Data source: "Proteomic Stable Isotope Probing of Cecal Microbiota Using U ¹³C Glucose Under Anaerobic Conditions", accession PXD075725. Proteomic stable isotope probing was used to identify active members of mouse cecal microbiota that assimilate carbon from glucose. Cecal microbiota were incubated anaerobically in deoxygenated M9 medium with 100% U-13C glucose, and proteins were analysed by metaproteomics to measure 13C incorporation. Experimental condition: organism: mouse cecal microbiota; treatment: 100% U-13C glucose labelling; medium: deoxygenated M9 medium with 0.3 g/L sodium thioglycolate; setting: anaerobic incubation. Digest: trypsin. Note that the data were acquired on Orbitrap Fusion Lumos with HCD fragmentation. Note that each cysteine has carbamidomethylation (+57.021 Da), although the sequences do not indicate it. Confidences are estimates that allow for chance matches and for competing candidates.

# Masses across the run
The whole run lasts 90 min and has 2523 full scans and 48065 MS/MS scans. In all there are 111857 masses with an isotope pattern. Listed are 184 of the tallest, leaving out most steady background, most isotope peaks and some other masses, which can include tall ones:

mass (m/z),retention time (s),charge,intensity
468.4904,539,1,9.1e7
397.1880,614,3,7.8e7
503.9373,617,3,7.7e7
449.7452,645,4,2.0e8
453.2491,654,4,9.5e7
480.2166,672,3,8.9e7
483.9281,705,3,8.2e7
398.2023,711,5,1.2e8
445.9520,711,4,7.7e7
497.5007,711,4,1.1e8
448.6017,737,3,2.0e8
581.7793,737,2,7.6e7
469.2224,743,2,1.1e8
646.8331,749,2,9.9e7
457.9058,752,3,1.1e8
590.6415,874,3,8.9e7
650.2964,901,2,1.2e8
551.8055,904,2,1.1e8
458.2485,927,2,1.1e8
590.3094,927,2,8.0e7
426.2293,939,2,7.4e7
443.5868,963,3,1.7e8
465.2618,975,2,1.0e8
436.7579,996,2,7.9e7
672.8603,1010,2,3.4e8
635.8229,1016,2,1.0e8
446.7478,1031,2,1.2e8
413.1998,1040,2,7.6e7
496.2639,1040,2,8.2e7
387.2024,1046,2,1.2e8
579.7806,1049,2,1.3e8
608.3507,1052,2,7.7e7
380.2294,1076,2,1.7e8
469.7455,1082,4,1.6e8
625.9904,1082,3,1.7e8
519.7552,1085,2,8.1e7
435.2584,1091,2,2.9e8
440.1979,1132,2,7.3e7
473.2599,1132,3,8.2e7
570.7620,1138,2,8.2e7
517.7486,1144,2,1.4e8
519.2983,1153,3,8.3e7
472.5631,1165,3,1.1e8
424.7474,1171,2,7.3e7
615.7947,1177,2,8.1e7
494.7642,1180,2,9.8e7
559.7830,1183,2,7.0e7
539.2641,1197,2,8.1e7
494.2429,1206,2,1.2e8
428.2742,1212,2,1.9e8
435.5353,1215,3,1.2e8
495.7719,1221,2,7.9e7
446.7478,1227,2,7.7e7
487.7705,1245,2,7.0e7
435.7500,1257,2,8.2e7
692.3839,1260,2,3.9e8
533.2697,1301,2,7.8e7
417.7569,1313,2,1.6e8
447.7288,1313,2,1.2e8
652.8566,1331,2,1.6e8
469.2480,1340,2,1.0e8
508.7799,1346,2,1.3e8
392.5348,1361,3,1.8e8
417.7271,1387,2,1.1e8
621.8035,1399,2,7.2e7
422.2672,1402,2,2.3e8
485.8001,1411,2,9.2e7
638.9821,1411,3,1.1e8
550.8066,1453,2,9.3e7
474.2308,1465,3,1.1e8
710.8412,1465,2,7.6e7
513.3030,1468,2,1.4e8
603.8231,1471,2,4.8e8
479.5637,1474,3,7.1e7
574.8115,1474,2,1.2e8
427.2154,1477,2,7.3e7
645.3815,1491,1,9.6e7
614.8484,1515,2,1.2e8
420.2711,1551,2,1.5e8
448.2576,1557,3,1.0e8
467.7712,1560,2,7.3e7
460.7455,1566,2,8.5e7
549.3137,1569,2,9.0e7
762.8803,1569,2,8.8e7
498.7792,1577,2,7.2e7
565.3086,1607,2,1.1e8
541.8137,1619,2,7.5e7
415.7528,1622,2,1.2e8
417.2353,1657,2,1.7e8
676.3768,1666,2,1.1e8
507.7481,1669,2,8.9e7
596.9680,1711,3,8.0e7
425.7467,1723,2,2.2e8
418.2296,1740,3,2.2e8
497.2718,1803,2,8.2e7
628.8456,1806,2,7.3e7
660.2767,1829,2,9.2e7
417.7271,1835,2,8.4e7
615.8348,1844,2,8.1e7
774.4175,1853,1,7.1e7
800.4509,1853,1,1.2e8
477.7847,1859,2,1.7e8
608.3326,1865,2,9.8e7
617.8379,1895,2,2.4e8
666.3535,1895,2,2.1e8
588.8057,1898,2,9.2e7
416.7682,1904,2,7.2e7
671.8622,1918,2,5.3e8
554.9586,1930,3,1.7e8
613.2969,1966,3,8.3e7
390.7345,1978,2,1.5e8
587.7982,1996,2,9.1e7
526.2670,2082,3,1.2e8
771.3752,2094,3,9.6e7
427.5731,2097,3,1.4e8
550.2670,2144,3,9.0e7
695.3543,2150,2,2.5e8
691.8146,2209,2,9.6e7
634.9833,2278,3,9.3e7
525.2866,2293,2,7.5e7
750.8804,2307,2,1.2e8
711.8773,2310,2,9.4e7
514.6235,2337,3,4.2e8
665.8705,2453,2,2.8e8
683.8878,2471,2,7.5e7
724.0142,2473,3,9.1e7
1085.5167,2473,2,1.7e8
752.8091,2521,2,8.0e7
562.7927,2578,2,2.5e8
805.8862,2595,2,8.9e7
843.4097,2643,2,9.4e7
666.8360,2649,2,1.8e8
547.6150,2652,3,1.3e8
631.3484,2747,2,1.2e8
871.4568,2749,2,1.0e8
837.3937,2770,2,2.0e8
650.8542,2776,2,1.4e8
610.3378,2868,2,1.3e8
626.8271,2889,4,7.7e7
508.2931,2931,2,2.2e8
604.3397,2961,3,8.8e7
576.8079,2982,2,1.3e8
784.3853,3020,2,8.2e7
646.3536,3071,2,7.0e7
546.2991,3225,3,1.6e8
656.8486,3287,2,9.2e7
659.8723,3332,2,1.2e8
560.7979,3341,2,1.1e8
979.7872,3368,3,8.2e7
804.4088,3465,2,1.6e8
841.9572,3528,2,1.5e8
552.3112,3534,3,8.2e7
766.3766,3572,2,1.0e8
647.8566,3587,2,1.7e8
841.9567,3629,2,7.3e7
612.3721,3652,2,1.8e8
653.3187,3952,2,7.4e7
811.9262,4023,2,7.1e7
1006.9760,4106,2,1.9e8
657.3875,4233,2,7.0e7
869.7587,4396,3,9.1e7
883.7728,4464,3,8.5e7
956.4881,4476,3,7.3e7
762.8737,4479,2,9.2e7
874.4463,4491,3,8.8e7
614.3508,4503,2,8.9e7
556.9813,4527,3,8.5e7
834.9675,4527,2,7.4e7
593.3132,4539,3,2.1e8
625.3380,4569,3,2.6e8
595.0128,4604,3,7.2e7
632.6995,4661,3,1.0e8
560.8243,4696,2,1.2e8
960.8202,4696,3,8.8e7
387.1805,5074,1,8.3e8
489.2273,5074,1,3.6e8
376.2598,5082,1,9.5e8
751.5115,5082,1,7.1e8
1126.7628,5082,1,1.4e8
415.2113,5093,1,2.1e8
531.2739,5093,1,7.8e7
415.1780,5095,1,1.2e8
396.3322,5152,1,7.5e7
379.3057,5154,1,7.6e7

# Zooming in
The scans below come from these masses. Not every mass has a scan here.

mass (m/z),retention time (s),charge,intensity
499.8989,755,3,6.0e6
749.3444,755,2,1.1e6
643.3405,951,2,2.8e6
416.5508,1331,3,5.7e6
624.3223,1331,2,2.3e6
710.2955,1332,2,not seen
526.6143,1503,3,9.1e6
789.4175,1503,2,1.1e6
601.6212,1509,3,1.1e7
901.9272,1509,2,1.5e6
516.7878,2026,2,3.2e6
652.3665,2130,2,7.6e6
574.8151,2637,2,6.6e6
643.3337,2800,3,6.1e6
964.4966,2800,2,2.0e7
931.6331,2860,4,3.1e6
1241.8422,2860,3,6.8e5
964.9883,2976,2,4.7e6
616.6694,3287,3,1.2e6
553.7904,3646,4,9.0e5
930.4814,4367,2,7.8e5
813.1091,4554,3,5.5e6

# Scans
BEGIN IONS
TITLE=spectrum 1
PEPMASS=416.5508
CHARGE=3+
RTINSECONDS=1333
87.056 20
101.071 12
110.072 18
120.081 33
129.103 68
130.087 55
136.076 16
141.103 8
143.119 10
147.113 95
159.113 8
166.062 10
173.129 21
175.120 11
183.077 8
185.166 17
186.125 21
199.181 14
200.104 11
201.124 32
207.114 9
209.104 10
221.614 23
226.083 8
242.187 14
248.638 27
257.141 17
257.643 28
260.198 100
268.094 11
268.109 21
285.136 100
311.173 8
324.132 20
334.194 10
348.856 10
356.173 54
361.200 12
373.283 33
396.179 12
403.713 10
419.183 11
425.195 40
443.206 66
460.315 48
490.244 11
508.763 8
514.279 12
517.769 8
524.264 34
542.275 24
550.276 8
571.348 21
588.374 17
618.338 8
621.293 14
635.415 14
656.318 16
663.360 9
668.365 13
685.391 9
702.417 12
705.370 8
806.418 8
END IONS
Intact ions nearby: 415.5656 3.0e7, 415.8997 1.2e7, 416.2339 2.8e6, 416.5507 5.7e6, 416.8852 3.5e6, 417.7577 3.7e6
Fragment annotation: 175.12 -> y1 | 361.20 -> y2 | 490.24 -> y3 | 618.34 -> y4 | 705.37 -> y5 | 806.42 -> y6 | 403.71 -> y6^2 | 517.77 -> y8^2 | 508.76 -> y8-H2O^2 | 87.06 -> a1 | 186.13 -> a2
Proposed peptide: NVDLTSKEWR
How sure: 0.90
Apparently also in the isolation window: FHASVNQSILK/3 at m/z 415.23, with 147.11 -> y1 | 260.20 -> y2 | 285.14 -> b2 | 356.17 -> b3 | 373.28 -> y3 | 443.21 -> b4 | 460.32 -> y4 | 542.28 -> b5 | 588.37 -> y5 | 656.32 -> b6 | 702.42 -> y6

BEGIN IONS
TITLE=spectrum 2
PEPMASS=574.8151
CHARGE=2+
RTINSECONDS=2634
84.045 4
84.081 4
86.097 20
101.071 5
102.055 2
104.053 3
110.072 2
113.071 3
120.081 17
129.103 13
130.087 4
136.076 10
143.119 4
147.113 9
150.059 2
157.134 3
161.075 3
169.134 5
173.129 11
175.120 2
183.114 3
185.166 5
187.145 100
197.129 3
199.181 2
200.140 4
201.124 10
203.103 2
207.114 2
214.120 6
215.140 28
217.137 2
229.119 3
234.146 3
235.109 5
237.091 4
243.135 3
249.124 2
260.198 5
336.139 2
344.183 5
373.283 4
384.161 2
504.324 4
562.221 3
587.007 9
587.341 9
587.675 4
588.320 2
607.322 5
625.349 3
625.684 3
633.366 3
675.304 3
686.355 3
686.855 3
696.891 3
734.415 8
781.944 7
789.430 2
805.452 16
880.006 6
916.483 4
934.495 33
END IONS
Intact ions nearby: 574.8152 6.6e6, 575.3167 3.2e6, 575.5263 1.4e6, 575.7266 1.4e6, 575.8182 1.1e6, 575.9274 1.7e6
Fragment annotation: 147.11 -> y1 | 260.20 -> y2 | 805.45 -> y7 | 934.50 -> y8 | 215.14 -> b2 | 344.18 -> b3 | 129.10 -> y1-H2O | 130.09 -> y1-NH3 | 916.48 -> y8-H2O | 197.13 -> b2-H2O | 187.15 -> a2 | 201.12 -> internal-EV-CO | 229.12 -> internal-EV | 243.14 -> internal-LE | 84.05 -> imm. E-H2O | 84.08 -> imm. K-NH3 | 86.10 -> imm. L/I | 102.06 -> imm. E | 104.05 -> imm. M
Proposed peptide: TLEVVESMIK
How sure: 0.80

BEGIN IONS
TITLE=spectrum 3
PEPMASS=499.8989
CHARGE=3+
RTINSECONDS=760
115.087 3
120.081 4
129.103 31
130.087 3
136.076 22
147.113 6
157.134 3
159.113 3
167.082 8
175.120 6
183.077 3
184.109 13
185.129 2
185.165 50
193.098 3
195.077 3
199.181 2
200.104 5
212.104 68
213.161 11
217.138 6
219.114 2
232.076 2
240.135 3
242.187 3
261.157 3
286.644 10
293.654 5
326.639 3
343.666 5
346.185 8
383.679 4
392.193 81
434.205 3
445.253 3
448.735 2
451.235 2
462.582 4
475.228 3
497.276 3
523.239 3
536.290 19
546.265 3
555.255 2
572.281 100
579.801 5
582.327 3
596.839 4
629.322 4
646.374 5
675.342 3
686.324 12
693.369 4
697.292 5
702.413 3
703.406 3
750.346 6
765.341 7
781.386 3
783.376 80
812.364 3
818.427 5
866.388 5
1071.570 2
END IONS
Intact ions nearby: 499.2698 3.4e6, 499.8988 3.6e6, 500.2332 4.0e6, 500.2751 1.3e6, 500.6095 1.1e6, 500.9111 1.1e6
Fragment annotation: 147.11 -> y1 | 261.16 -> y2 | 523.24 -> y4 | 765.34 -> y7 | 866.39 -> y8 | 129.10 -> y1-H2O | 130.09 -> y1-NH3 | 240.14 -> b2-H2O | 451.24 -> b4-H2O | 136.08 -> imm. Y
Proposed peptide: EKNPYTGGQMMNK
How sure: 0.99

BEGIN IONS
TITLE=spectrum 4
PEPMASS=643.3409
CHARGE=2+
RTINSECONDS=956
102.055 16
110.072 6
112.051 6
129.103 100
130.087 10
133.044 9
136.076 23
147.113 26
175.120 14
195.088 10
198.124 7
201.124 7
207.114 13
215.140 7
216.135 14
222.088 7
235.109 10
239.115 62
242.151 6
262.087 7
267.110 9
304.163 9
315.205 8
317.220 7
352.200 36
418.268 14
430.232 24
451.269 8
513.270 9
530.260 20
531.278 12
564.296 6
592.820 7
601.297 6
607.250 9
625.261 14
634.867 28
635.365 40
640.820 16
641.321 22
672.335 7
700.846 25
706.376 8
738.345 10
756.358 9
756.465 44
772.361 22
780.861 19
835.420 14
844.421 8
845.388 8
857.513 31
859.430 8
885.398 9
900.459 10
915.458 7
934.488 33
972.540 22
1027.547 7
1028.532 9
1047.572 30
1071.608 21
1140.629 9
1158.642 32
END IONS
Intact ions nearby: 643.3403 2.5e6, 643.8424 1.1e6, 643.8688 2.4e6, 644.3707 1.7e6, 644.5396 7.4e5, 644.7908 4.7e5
Fragment annotation: 175.12 -> y1 | 706.38 -> y6 | 835.42 -> y7 | 934.49 -> y8 | 1047.57 -> y9 | 592.82 -> y10^2 | 239.12 -> b2 | 352.20 -> b3 | 451.27 -> b4 | 102.06 -> imm. E | 110.07 -> imm. H
Proposed peptide: THIVELTESTR
How sure: 0.99
Apparently also in the isolation window: KSVDTPLQTGIK/2 at m/z 643.87, with 147.11 -> y1 | 216.14 -> b2 | 315.21 -> b3 | 317.22 -> y3 | 418.27 -> y4 | 430.23 -> b4 | 531.28 -> b5 | 756.47 -> y7 | 857.51 -> y8 | 972.54 -> y9 | 1027.55 -> b10 | 1071.61 -> y10 | 1140.63 -> b11 | 1158.64 -> y11

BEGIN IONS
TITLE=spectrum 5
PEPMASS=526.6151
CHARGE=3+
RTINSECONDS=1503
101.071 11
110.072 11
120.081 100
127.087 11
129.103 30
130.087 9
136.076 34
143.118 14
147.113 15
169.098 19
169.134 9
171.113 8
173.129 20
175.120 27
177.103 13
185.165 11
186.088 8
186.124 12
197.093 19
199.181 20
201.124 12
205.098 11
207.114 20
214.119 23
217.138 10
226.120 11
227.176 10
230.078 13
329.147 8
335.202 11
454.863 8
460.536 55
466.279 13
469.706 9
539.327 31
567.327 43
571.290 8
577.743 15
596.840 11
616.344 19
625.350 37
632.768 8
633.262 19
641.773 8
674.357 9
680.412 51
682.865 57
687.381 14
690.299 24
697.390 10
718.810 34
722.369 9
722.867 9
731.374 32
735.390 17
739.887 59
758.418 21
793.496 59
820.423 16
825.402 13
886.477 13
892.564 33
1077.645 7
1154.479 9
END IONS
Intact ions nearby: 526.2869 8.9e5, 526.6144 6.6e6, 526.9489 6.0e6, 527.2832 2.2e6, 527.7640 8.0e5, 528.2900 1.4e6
Fragment annotation: 175.12 -> y1 | 466.28 -> y3 | 567.33 -> y4 | 680.41 -> y5 | 793.50 -> y6 | 892.56 -> y7 | 1077.65 -> y9 | 539.33 -> y9^2 | 596.84 -> y10^2 | 625.35 -> y11^2 | 682.87 -> y12^2 | 739.89 -> y13^2 | 214.12 -> b2 | 329.15 -> b3 | 616.34 -> y11-H2O^2 | 674.36 -> y12-NH3^2 | 731.37 -> y13-NH3^2 | 197.09 -> b2-NH3 | 186.12 -> a2 | 186.09 -> internal-GQ | 199.18 -> internal-LL-CO | 227.18 -> internal-LL | 230.08 -> internal-ND | 101.07 -> imm. Q | 136.08 -> imm. Y
Proposed peptide: VNDGDGQVLLTYKR
How sure: 0.99

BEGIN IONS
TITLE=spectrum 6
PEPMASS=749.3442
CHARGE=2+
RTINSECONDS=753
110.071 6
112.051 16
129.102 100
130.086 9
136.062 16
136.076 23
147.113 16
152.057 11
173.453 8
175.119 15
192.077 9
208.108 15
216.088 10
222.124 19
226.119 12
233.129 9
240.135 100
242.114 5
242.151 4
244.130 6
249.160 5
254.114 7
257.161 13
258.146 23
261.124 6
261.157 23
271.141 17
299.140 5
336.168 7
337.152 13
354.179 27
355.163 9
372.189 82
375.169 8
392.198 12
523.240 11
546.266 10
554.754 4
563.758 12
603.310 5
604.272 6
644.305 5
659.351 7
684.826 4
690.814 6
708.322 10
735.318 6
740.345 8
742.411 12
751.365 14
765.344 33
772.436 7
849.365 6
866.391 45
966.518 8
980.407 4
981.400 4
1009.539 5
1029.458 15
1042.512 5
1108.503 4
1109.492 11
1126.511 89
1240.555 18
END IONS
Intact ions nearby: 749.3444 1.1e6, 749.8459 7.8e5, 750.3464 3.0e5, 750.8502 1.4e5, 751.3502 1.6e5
The same neutral mass as scan 3, at another charge and at about the same time. Shared peaks include that scan's y1, y2, y4, y7 and y8.
Fragment annotation: 147.11 -> y1 | 261.16 -> y2 | 392.20 -> y3 | 523.24 -> y4 | 708.32 -> y6 | 765.34 -> y7 | 866.39 -> y8 | 1029.46 -> y9 | 1126.51 -> y10 | 563.76 -> y10^2 | 1240.56 -> y11 | 684.83 -> y12^2 | 258.15 -> b2 | 372.19 -> b3 | 129.10 -> y1-H2O | 130.09 -> y1-NH3 | 244.13 -> y2-NH3 | 375.17 -> y3-NH3 | 849.37 -> y8-NH3 | 1108.50 -> y10-H2O | 1109.49 -> y10-NH3 | 554.75 -> y10-H2O^2 | 240.14 -> b2-H2O | 354.18 -> b3-H2O | 355.16 -> b3-NH3 | 740.35 -> precursor-H2O^2 | 233.13 -> internal-PY-CO | 261.12 -> internal-PY | 604.27 -> internal-PYTGGQ | 136.08 -> imm. Y
Proposed peptide: EKNPYTGGQMMNK
How sure: 0.99

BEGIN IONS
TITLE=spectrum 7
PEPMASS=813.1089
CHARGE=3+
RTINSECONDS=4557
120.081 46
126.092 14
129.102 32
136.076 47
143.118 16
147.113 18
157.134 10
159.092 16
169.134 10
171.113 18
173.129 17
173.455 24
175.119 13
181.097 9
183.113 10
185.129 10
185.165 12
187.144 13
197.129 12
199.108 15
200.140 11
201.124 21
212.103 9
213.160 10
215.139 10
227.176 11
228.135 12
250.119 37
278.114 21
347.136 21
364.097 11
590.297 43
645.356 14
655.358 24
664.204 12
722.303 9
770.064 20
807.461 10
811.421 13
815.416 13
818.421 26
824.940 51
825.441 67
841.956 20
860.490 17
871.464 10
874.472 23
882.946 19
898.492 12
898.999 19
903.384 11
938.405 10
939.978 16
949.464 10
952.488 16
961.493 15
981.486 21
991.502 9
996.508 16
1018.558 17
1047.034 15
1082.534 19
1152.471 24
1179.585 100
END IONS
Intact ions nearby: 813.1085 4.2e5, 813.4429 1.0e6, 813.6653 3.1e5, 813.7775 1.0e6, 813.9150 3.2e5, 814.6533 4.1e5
Fragment annotation: 147.11 -> y1 | 824.94 -> y15^2 | 874.47 -> y16^2 | 278.11 -> b2 | 129.10 -> y1-H2O | 347.14 -> b3-H2O | 250.12 -> a2 | 136.08 -> imm. Y | 159.09 -> imm. W | 825.44 -> y15^2 isotope
Proposed peptide: NYSLLVVPGYIGSNAILDKWSK
How sure: 0.50

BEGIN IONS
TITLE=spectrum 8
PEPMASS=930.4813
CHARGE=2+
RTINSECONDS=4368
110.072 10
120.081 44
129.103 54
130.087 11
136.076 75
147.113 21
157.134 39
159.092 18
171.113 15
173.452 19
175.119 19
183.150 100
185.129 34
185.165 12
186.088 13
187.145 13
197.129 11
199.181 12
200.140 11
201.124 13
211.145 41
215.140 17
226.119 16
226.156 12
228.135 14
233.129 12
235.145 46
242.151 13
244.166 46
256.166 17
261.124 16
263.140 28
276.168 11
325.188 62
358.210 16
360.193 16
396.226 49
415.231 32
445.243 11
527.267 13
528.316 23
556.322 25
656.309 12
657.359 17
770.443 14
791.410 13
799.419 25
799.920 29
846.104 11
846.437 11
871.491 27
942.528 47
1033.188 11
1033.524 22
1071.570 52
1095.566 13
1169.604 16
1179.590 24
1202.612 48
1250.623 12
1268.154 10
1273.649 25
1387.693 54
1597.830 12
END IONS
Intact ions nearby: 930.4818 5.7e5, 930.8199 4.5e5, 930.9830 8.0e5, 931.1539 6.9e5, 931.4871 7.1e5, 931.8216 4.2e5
Fragment annotation: 147.11 -> y1 | 244.17 -> y2 | 358.21 -> y3 | 415.23 -> y4 | 528.32 -> y5 | 657.36 -> y6 | 770.44 -> y7 | 871.49 -> y8 | 942.53 -> y9 | 1071.57 -> y10 | 1202.61 -> y11 | 1273.65 -> y12 | 1387.69 -> y13 | 1597.83 -> y15 | 799.42 -> y15^2 | 263.14 -> b2 | 360.19 -> b3 | 129.10 -> y1-H2O | 130.09 -> y1-NH3 | 226.16 -> y2-H2O | 235.15 -> a2 | 171.11 -> internal-IG | 183.15 -> internal-PI-CO | 186.09 -> internal-NA | 187.15 -> internal-TL-CO | 197.13 -> internal-TL-H2O | 200.14 -> internal-IN-CO | 211.15 -> internal-PI | 215.14 -> internal-TL | 228.14 -> internal-IN | 233.13 -> internal-YP-CO | 261.12 -> internal-YP | 325.19 -> internal-PIN | 396.23 -> internal-PINA | 527.27 -> internal-PINAM | 656.31 -> internal-PINAME | 136.08 -> imm. Y | 799.92 -> y15^2 isotope
Proposed peptide: VYPINAMEATLEIGNPK
How sure: 0.99

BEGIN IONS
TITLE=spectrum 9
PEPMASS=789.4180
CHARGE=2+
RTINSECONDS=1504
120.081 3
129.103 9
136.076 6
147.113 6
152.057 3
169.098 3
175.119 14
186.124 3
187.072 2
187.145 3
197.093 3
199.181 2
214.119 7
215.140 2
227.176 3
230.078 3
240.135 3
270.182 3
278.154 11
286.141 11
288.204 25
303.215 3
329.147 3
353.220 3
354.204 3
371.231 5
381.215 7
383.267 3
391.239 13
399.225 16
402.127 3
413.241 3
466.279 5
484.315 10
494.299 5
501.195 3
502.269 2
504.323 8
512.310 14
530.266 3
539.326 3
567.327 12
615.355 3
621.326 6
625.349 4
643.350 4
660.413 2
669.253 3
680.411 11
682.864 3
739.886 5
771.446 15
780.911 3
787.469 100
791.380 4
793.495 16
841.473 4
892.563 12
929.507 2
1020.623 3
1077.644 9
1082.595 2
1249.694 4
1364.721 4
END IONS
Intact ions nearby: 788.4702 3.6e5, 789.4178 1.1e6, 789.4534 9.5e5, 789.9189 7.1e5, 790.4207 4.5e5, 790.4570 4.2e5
Same neutral mass as scan 5, in a different charge state and at about the same time. Recurring here: scan 5's y5, y6, y7, y9, y9^2, y11^2, y12^2 and y13^2.
Fragment annotation: 175.12 -> y1 | 303.22 -> y2 | 466.28 -> y3 | 567.33 -> y4 | 680.41 -> y5 | 793.50 -> y6 | 892.56 -> y7 | 1020.62 -> y8 | 1077.64 -> y9 | 539.33 -> y9^2 | 1249.69 -> y11 | 625.35 -> y11^2 | 1364.72 -> y12 | 682.86 -> y12^2 | 739.89 -> y13^2 | 214.12 -> b2 | 329.15 -> b3 | 501.20 -> b5 | 197.09 -> b2-NH3 | 669.25 -> b7-NH3 | 186.12 -> a2 | 780.91 -> precursor-NH3^2 | 230.08 -> internal-GDG | 402.13 -> internal-NDGD | 136.08 -> imm. Y
Proposed peptide: VNDGDGQVLLTYKR
How sure: 0.99

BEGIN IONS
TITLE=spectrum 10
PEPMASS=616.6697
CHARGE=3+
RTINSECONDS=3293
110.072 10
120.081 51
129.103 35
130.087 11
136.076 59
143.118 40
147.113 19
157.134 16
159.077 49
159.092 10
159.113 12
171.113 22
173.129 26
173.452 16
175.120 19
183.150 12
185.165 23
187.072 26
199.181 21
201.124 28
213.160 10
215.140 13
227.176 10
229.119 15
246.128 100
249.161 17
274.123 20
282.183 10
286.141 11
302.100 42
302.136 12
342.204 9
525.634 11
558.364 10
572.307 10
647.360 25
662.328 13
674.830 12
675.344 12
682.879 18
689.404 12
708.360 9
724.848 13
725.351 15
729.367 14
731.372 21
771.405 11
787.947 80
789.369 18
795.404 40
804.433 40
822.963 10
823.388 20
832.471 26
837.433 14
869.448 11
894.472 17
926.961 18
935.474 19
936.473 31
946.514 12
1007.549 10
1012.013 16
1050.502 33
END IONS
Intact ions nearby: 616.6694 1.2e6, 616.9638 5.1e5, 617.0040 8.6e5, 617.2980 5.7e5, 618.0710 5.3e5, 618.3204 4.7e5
Fragment annotation: 175.12 -> y1 | 832.47 -> y8 | 946.51 -> y9 | 647.36 -> y12^2 | 682.88 -> y13^2 | 787.95 -> y15^2 | 525.63 -> y15^3 | 274.12 -> b2 | 246.13 -> a2 | 282.18 -> internal-PLA | 110.07 -> imm. H | 136.08 -> imm. Y
Proposed peptide: CIPLAPLHNPAGLVGYR
How sure: 0.90

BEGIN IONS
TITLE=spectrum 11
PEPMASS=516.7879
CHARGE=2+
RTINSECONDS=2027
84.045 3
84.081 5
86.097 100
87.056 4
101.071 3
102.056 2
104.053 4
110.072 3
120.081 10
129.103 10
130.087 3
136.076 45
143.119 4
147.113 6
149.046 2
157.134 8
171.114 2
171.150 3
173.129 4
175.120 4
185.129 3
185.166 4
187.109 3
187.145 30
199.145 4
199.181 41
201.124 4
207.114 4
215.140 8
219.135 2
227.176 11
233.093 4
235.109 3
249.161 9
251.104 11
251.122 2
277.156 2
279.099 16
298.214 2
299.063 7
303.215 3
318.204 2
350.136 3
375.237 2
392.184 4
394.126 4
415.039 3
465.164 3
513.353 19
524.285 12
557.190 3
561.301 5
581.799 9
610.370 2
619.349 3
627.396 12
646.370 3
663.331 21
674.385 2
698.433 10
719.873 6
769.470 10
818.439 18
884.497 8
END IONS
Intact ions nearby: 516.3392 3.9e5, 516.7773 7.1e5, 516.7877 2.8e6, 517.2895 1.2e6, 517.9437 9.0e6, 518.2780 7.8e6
Fragment annotation: 175.12 -> y1 | 375.24 -> y3 | 561.30 -> y5 | 674.39 -> y6 | 818.44 -> y8 | 215.14 -> b2 | 187.15 -> a2 | 86.10 -> imm. L/I
Proposed peptide: TLGSIADLSR
How sure: 0.98

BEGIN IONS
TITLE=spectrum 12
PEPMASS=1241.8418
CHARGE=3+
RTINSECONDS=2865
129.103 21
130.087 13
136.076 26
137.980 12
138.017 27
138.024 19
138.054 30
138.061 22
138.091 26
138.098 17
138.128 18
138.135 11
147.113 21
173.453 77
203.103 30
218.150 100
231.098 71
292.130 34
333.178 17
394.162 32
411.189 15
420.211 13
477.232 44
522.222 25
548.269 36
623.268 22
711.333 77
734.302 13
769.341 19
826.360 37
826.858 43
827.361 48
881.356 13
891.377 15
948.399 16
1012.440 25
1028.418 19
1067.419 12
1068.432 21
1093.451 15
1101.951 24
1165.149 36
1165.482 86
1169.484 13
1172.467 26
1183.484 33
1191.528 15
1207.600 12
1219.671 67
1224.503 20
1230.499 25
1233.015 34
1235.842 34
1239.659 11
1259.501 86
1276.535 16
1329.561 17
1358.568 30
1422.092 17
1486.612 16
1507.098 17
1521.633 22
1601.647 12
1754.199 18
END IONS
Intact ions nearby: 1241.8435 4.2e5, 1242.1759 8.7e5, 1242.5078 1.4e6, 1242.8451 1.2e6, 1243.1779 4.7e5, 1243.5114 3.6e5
Fragment annotation: 147.11 -> y1 | 218.15 -> y2 | 333.18 -> y3 | 420.21 -> y4 | 477.23 -> y5 | 548.27 -> y6 | 711.33 -> y7 | 826.36 -> y8 | 1012.44 -> y9 | 1172.47 -> y10 | 1259.50 -> y11 | 1358.57 -> y12 | 1521.63 -> y13 | 1422.09 -> y24^2 | 1486.61 -> y25^2 | 1601.65 -> y27^2 | 1165.15 -> y29^3 | 231.10 -> b2 | 394.16 -> b3 | 522.22 -> b4 | 623.27 -> b5 | 881.36 -> b7 | 1067.42 -> b9 | 769.34 -> b13^2 | 826.86 -> b14^2 | 891.38 -> b15^2 | 948.40 -> b16^2 | 1028.42 -> b17^2 | 1101.95 -> b18^2 | 1183.48 -> b19^2 | 1233.02 -> b20^2 | 1276.54 -> b21^2 | 1507.10 -> b24^2 | 129.10 -> y1-H2O | 130.09 -> y1-NH3 | 734.30 -> b6-H2O | 1224.50 -> b20-NH3^2 | 203.10 -> a2 | 1235.84 -> precursor-H2O^3 | 292.13 -> internal-YQ | 136.08 -> imm. Y | 827.36 -> b14^2 isotope | 1165.48 -> y29^3 isotope
Proposed peptide: TEYQTEEGEAKRDDENCFYVSCWDYAGSDAK
How sure: 0.99

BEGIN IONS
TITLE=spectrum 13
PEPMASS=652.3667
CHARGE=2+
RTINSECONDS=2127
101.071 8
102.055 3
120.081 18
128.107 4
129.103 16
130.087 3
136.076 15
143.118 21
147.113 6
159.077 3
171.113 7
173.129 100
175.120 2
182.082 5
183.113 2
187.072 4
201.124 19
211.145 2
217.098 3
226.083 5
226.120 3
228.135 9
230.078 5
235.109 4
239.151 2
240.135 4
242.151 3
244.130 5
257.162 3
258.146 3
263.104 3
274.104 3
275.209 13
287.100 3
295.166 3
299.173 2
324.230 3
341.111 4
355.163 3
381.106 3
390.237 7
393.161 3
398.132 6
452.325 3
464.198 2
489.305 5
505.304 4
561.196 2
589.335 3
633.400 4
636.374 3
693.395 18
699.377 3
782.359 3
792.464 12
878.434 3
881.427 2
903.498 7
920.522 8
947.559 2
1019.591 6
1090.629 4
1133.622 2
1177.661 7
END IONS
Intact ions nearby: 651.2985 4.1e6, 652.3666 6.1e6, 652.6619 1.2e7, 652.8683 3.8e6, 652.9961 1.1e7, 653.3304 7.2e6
Fragment annotation: 182.08 -> y1 | 295.17 -> y2 | 505.30 -> y4 | 633.40 -> y5 | 947.56 -> y8 | 1133.62 -> y10 | 171.11 -> b2 | 228.14 -> b3 | 143.12 -> a2 | 101.07 -> imm. Q | 102.06 -> imm. E | 136.08 -> imm. Y
Proposed peptide: AVGESVQKPLLY
How sure: 0.85

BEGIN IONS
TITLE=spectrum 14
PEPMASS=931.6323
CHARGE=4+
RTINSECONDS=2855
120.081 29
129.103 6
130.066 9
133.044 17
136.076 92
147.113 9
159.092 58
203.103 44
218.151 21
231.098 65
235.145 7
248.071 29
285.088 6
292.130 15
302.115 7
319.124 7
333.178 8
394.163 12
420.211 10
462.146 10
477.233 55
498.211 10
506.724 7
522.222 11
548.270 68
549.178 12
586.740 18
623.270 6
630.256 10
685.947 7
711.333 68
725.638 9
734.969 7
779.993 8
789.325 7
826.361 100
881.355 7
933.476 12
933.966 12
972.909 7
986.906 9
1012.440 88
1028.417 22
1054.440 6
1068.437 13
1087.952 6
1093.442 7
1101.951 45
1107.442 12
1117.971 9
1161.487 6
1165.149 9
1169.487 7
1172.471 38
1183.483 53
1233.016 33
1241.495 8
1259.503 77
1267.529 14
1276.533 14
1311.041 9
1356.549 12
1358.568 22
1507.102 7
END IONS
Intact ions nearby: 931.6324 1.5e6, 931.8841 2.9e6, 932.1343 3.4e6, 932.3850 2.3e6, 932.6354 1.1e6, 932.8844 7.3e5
The same neutral mass as scan 12, at another charge and at about the same time. The peaks in common include that scan's y6, y7, y8, y9, y10, y11, y12 and y29^3.
Fragment annotation: 147.11 -> y1 | 218.15 -> y2 | 333.18 -> y3 | 420.21 -> y4 | 477.23 -> y5 | 548.27 -> y6 | 711.33 -> y7 | 826.36 -> y8 | 1012.44 -> y9 | 506.72 -> y9^2 | 1172.47 -> y10 | 586.74 -> y10^2 | 1259.50 -> y11 | 630.26 -> y11^2 | 1358.57 -> y12 | 1165.15 -> y29^3 | 231.10 -> b2 | 394.16 -> b3 | 522.22 -> b4 | 623.27 -> b5 | 881.36 -> b7 | 1028.42 -> b17^2 | 685.95 -> b17^3 | 1101.95 -> b18^2 | 734.97 -> b18^3 | 1183.48 -> b19^2 | 789.33 -> b19^3 | 1233.02 -> b20^2 | 1276.53 -> b21^2 | 1356.55 -> b22^2 | 1507.10 -> b24^2 | 129.10 -> y1-H2O | 498.21 -> y9-NH3^2 | 1241.50 -> y11-H2O | 1093.44 -> b18-NH3^2 | 1267.53 -> b21-H2O^2 | 203.10 -> a2 | 248.07 -> internal-SC | 292.13 -> internal-YQ | 302.12 -> internal-WD | 462.15 -> internal-CWD | 549.18 -> internal-SCWD | 120.08 -> imm. F | 133.04 -> imm. C(cam) | 136.08 -> imm. Y | 159.09 -> imm. W
Proposed peptide: TEYQTEEGEAKRDDENCFYVSCWDYAGSDAK
How sure: 0.99

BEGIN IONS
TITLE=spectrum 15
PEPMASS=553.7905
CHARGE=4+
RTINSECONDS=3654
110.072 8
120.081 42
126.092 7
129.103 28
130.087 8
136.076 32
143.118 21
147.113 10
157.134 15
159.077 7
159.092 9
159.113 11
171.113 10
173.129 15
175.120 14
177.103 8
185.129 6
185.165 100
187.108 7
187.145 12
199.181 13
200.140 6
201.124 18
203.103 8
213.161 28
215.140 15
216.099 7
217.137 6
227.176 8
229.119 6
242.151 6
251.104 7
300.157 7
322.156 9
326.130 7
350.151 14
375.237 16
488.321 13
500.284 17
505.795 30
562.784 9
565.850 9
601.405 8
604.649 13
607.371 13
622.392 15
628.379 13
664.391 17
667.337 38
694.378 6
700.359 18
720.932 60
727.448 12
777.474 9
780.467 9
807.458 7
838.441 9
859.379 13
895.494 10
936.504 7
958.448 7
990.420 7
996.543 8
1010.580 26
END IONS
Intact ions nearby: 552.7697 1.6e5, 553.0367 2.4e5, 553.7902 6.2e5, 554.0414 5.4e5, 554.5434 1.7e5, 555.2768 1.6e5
Fragment annotation: 175.12 -> y1 | 500.28 -> y4 | 628.38 -> y5 | 727.45 -> y6 | 1010.58 -> y8 | 505.80 -> y8^2 | 604.65 -> y14^3 | 667.34 -> y16^3 | 700.36 -> y17^3 | 213.16 -> b2 | 958.45 -> b8 | 185.17 -> a2 | 326.13 -> internal-GMH | 110.07 -> imm. H | 136.08 -> imm. Y | 159.09 -> imm. W
Proposed peptide: LVGMHYEQLMPWVKPVER
How sure: 0.99

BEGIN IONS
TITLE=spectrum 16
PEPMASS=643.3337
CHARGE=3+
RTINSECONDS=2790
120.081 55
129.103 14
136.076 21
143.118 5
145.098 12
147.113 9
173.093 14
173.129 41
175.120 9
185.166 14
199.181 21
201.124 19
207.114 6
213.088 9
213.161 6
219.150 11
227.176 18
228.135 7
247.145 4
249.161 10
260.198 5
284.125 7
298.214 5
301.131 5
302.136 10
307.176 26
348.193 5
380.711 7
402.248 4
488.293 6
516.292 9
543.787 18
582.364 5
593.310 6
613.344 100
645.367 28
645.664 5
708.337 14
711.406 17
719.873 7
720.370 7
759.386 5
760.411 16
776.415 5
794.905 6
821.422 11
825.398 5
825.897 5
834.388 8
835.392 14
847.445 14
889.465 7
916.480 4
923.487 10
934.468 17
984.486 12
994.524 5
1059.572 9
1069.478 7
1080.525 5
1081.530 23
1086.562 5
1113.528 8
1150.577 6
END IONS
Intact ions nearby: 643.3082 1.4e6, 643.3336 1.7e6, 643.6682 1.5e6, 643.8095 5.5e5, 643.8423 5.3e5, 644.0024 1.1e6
Fragment annotation: 175.12 -> y1 | 402.25 -> y4 | 516.29 -> y5 | 613.34 -> y6 | 307.18 -> y6^2 | 760.41 -> y7 | 380.71 -> y7^2 | 847.45 -> y8 | 227.18 -> b2 | 582.36 -> b5 | 711.41 -> b6 | 923.49 -> b8 | 994.52 -> b9 | 1150.58 -> b11-H2O | 199.18 -> a2 | 185.17 -> internal-LV-CO | 213.09 -> internal-PD | 213.16 -> internal-LV | 228.14 -> internal-VQ | 284.13 -> internal-PDA | 120.08 -> imm. F
Proposed peptide: LLVQQEPDASSFPNGGIR
How sure: 0.95

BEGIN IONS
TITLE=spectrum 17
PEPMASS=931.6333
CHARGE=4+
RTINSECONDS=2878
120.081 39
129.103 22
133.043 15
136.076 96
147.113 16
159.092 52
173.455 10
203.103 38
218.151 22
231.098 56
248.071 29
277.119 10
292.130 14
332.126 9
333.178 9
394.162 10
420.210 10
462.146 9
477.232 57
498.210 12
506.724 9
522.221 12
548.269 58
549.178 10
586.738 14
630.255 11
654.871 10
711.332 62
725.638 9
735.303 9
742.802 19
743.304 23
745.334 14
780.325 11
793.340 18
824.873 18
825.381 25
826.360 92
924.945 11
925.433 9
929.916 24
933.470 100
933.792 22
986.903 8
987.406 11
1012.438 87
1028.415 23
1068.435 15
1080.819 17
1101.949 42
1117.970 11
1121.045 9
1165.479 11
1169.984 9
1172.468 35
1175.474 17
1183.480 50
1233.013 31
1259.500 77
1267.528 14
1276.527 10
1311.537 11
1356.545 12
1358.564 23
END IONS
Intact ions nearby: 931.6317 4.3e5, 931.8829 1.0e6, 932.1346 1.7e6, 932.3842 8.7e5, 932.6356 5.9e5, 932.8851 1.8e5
Same neutral mass as scan 12, in a different charge state and at about the same time. The peaks in common include scan 12's y5, y6, y7, y8, y9, y10, y11 and y12.
Fragment annotation: 147.11 -> y1 | 218.15 -> y2 | 333.18 -> y3 | 420.21 -> y4 | 477.23 -> y5 | 548.27 -> y6 | 711.33 -> y7 | 826.36 -> y8 | 1012.44 -> y9 | 506.72 -> y9^2 | 1172.47 -> y10 | 586.74 -> y10^2 | 1259.50 -> y11 | 630.26 -> y11^2 | 1358.56 -> y12 | 231.10 -> b2 | 394.16 -> b3 | 522.22 -> b4 | 1028.42 -> b17^2 | 1101.95 -> b18^2 | 1183.48 -> b19^2 | 1233.01 -> b20^2 | 1276.53 -> b21^2 | 1356.55 -> b22^2 | 129.10 -> y1-H2O | 498.21 -> y9-NH3^2 | 1267.53 -> b21-H2O^2 | 203.10 -> a2 | 248.07 -> internal-SC | 292.13 -> internal-YQ | 462.15 -> internal-CWD | 549.18 -> internal-SCWD | 120.08 -> imm. F | 133.04 -> imm. C(cam) | 136.08 -> imm. Y | 159.09 -> imm. W
Proposed peptide: TEYQTEEGEAKRDDENCFYVSCWDYAGSDAK
How sure: 0.99

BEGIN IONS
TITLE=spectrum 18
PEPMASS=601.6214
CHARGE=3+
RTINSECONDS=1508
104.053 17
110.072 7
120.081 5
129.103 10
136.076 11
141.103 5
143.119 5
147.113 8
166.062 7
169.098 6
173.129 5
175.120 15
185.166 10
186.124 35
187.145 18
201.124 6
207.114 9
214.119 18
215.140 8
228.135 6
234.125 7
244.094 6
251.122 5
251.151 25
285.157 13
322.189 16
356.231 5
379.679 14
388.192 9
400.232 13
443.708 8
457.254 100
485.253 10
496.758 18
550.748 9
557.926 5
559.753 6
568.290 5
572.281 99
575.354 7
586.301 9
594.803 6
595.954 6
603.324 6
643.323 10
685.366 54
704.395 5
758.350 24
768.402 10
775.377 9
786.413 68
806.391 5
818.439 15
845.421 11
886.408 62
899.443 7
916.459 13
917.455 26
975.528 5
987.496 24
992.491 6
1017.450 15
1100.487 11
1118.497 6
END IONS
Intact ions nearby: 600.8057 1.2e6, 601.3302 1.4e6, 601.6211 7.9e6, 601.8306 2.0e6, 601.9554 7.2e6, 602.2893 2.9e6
Fragment annotation: 175.12 -> y1 | 400.23 -> y3 | 457.25 -> y4 | 572.28 -> y5 | 685.37 -> y6 | 786.41 -> y7 | 917.46 -> y8 | 251.15 -> b2 | 322.19 -> b3 | 485.25 -> b4 | 586.30 -> b5 | 643.32 -> b6 | 758.35 -> b7 | 379.68 -> b7^2 | 886.41 -> b8 | 443.71 -> b8^2 | 1017.45 -> b9 | 1118.50 -> b10 | 559.75 -> b10^2 | 768.40 -> y7-H2O | 899.44 -> y8-H2O | 234.13 -> b4-H2O^2 | 568.29 -> b5-H2O | 1100.49 -> b10-H2O | 550.75 -> b10-H2O^2 | 595.95 -> precursor-NH3^3 | 187.15 -> internal-TL-CO | 215.14 -> internal-TL | 244.09 -> internal-DQ | 104.05 -> imm. M | 110.07 -> imm. H | 136.08 -> imm. Y
Proposed peptide: IHAYTGDQMTLDGPQR
How sure: 0.99

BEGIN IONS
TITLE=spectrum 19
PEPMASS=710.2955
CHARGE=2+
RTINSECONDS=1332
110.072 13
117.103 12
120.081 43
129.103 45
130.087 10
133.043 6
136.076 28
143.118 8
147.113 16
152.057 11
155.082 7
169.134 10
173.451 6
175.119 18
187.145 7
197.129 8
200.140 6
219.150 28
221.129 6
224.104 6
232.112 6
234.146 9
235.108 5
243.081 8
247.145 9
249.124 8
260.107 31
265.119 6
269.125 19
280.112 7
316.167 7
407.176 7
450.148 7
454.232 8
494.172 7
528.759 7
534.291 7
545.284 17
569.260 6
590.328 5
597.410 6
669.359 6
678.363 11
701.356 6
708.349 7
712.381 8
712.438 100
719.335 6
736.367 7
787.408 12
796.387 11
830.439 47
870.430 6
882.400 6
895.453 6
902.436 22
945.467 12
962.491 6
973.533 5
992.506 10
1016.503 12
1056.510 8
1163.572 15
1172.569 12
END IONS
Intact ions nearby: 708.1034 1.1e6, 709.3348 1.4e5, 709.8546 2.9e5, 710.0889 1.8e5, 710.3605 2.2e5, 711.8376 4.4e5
Fragment annotation: 175.12 -> y1 | 719.34 -> y7 | 882.40 -> y8 | 249.12 -> a2 | 120.08 -> imm. F | 133.04 -> imm. C(cam) | 136.08 -> imm. Y
Proposed peptide: FECTYVDADGSR
How sure: 0.90

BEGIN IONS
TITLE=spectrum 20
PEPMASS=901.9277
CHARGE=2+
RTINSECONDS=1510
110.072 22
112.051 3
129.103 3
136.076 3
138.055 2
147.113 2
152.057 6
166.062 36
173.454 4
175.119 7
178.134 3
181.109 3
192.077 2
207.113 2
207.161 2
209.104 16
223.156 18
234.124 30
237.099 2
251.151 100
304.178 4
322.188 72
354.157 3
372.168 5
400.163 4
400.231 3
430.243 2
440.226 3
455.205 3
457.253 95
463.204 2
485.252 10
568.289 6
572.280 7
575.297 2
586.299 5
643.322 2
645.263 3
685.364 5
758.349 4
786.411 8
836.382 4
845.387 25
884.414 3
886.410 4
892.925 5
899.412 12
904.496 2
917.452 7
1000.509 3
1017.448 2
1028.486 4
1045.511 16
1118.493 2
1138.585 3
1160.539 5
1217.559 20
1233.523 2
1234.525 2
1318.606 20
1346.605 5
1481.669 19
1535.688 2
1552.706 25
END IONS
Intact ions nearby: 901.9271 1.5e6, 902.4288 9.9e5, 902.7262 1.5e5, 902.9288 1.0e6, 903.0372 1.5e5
Same neutral mass as scan 18, in a different charge state and at about the same time. Recurring here: scan 18's b10, y1, y3, y4, y5, y6, y7 and y8.
Fragment annotation: 175.12 -> y1 | 400.23 -> y3 | 457.25 -> y4 | 572.28 -> y5 | 685.36 -> y6 | 786.41 -> y7 | 917.45 -> y8 | 1045.51 -> y9 | 1160.54 -> y10 | 1217.56 -> y11 | 1318.61 -> y12 | 1481.67 -> y13 | 1552.71 -> y14 | 845.39 -> y15^2 | 251.15 -> b2 | 322.19 -> b3 | 485.25 -> b4 | 586.30 -> b5 | 643.32 -> b6 | 758.35 -> b7 | 886.41 -> b8 | 1017.45 -> b9 | 1118.49 -> b10 | 1346.61 -> b12 | 440.23 -> y4-NH3 | 1028.49 -> y9-NH3 | 1535.69 -> y14-NH3 | 836.38 -> y15-H2O^2 | 304.18 -> b3-H2O | 568.29 -> b5-H2O | 223.16 -> a2 | 892.93 -> precursor-H2O^2 | 181.11 -> internal-HA-CO | 209.10 -> internal-HA | 372.17 -> internal-HAY | 110.07 -> imm. H | 136.08 -> imm. Y
Proposed peptide: IHAYTGDQMTLDGPQR
How sure: 0.99

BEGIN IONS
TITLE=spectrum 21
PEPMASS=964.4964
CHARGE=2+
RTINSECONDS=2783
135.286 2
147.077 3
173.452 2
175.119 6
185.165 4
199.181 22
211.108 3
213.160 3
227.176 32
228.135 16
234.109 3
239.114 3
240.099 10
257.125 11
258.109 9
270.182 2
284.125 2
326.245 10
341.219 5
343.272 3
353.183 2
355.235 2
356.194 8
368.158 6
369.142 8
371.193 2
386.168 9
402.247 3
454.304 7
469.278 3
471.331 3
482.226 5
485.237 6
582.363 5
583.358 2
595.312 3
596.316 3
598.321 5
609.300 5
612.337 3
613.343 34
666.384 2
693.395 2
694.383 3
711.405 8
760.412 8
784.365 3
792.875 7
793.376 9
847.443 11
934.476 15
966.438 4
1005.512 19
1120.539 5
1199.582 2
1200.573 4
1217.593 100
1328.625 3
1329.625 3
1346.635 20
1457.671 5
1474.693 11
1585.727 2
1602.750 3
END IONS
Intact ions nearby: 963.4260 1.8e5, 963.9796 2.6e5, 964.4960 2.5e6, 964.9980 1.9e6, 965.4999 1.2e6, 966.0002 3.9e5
The same neutral mass as scan 16, in a different charge state and at about the same time. The peaks in common include that scan's b2, b5, b6, y1, y4, y6, y7 and y8.
Fragment annotation: 175.12 -> y1 | 402.25 -> y4 | 613.34 -> y6 | 760.41 -> y7 | 847.44 -> y8 | 934.48 -> y9 | 1005.51 -> y10 | 1120.54 -> y11 | 1217.59 -> y12 | 609.30 -> y12^2 | 1346.64 -> y13 | 1474.69 -> y14 | 1602.75 -> y15 | 227.18 -> b2 | 326.25 -> b3 | 454.30 -> b4 | 582.36 -> b5 | 711.41 -> b6 | 596.32 -> y6-NH3 | 1199.58 -> y12-H2O | 1200.57 -> y12-NH3 | 1328.63 -> y13-H2O | 1457.67 -> y14-NH3 | 1585.73 -> y15-NH3 | 792.88 -> y15-H2O^2 | 693.40 -> b6-H2O | 694.38 -> b6-NH3 | 199.18 -> a2 | 185.17 -> internal-LV-CO | 213.16 -> internal-LV | 228.14 -> internal-VQ | 240.10 -> internal-QE-H2O | 257.13 -> internal-QQ | 258.11 -> internal-QE | 284.13 -> internal-PDA | 341.22 -> internal-LVQ | 356.19 -> internal-VQQ | 368.16 -> internal-QQE-H2O | 386.17 -> internal-QQE | 469.28 -> internal-LVQQ | 485.24 -> internal-VQQE | 793.38 -> y15-H2O^2 isotope | 1329.63 -> y13-H2O isotope
Proposed peptide: LLVQQEPDASSFPNGGIR
How sure: 0.95

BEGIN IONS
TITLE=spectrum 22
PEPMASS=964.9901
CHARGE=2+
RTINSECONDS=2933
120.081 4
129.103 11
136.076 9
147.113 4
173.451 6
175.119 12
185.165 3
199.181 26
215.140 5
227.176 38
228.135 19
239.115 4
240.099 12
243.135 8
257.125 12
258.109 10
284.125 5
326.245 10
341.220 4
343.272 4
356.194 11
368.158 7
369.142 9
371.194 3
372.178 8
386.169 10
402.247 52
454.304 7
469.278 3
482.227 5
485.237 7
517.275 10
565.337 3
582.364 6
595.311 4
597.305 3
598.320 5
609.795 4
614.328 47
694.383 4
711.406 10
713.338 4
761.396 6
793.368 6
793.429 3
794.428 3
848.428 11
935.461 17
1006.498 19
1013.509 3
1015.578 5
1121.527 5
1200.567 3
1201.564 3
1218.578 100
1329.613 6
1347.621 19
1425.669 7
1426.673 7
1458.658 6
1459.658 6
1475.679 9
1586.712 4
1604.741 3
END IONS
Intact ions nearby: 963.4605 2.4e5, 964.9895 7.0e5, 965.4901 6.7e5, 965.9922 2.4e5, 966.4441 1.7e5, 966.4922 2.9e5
Against scan 16, the neutral mass is about 0.99 Da heavier. Shared peaks include scan 16's b2, b5, b6, y1 and y4. Moved by the same mass: that scan's y5 to 517.28, y6 to 614.33, y7 to 761.40, y8 to 848.43.
Fragment annotation: 175.12 -> y1 | 402.25 -> y4 | 517.28 -> y5 | 614.33 -> y6 | 761.40 -> y7 | 848.43 -> y8 | 935.46 -> y9 | 1006.50 -> y10 | 1121.53 -> y11 | 1218.58 -> y12 | 609.80 -> y12^2 | 1347.62 -> y13 | 1475.68 -> y14 | 227.18 -> b2 | 326.25 -> b3 | 454.30 -> b4 | 582.36 -> b5 | 711.41 -> b6 | 597.31 -> y6-NH3 | 1200.57 -> y12-H2O | 1329.61 -> y13-H2O | 1458.66 -> y14-NH3 | 1586.71 -> y15-NH3 | 793.37 -> y15-H2O^2 | 565.34 -> b5-NH3 | 694.38 -> b6-NH3 | 199.18 -> a2 | 228.14 -> internal-VQ | 240.10 -> internal-QE-H2O | 257.13 -> internal-QQ | 258.11 -> internal-QE | 284.13 -> internal-PDA | 341.22 -> internal-LVQ | 356.19 -> internal-VQQ | 368.16 -> internal-QQE-H2O | 386.17 -> internal-QQE | 469.28 -> internal-LVQQ | 485.24 -> internal-VQQE | 120.08 -> imm. F | 1201.56 -> y12-H2O isotope | 1459.66 -> y14-NH3 isotope
Proposed peptide: LLVQQEPDASSFPN[Deamidated]GGIR
How sure: 0.90
Competing matches: LLVQQEPDASSFPN[Deamidated]GGLR (0.05)
The sequence fits with Ile and with Leu.

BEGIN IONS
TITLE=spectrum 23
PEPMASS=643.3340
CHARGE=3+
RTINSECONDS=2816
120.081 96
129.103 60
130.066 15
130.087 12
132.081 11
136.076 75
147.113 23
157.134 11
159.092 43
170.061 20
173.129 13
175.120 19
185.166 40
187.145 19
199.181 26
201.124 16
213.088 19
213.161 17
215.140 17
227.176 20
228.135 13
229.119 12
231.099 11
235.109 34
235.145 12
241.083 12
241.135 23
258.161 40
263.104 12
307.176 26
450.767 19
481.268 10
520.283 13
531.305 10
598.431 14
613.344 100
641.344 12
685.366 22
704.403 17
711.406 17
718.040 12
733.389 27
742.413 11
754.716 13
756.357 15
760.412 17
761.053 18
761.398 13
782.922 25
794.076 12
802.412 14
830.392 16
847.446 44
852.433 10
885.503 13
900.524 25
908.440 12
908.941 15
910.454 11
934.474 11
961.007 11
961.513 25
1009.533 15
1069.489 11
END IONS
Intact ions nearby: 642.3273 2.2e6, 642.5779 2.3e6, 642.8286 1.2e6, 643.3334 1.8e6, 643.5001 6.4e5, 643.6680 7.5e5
Same precursor as scan 16 and at about the same time. Shared peaks include scan 16's b2, b6, y1, y6, y6^2, y7 and y8.
Fragment annotation: 175.12 -> y1 | 613.34 -> y6 | 307.18 -> y6^2 | 760.41 -> y7 | 847.45 -> y8 | 934.47 -> y9 | 227.18 -> b2 | 711.41 -> b6 | 199.18 -> a2 | 228.14 -> internal-GGI | 120.08 -> imm. F
Proposed peptide: LLVQQEPDASSFPNGGIR
How sure: 0.85

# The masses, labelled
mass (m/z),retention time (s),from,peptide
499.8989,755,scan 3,EKNPYTGGQMMNK
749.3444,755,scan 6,EKNPYTGGQMMNK
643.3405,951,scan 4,THIVELTESTR
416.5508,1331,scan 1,NVDLTSKEWR
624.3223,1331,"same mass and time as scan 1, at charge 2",NVDLTSKEWR
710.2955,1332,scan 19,FECTYVDADGSR
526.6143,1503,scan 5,VNDGDGQVLLTYKR
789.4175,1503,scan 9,VNDGDGQVLLTYKR
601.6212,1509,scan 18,IHAYTGDQMTLDGPQR
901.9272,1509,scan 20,IHAYTGDQMTLDGPQR
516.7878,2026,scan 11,TLGSIADLSR
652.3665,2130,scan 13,AVGESVQKPLLY
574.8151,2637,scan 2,TLEVVESMIK (uncertain)
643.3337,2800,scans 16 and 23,LLVQQEPDASSFPNGGIR
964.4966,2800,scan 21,LLVQQEPDASSFPNGGIR
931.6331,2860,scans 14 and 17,TEYQTEEGEAKRDDENCFYVSCWDYAGSDAK
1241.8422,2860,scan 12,TEYQTEEGEAKRDDENCFYVSCWDYAGSDAK
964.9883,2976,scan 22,LLVQQEPDASSFPN[Deamidated]GGIR
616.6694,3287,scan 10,CIPLAPLHNPAGLVGYR
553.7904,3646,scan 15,LVGMHYEQLMPWVKPVER
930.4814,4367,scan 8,VYPINAMEATLEIGNPK
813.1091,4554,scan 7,NYSLLVVPGYIGSNAILDKWSK (only a guess)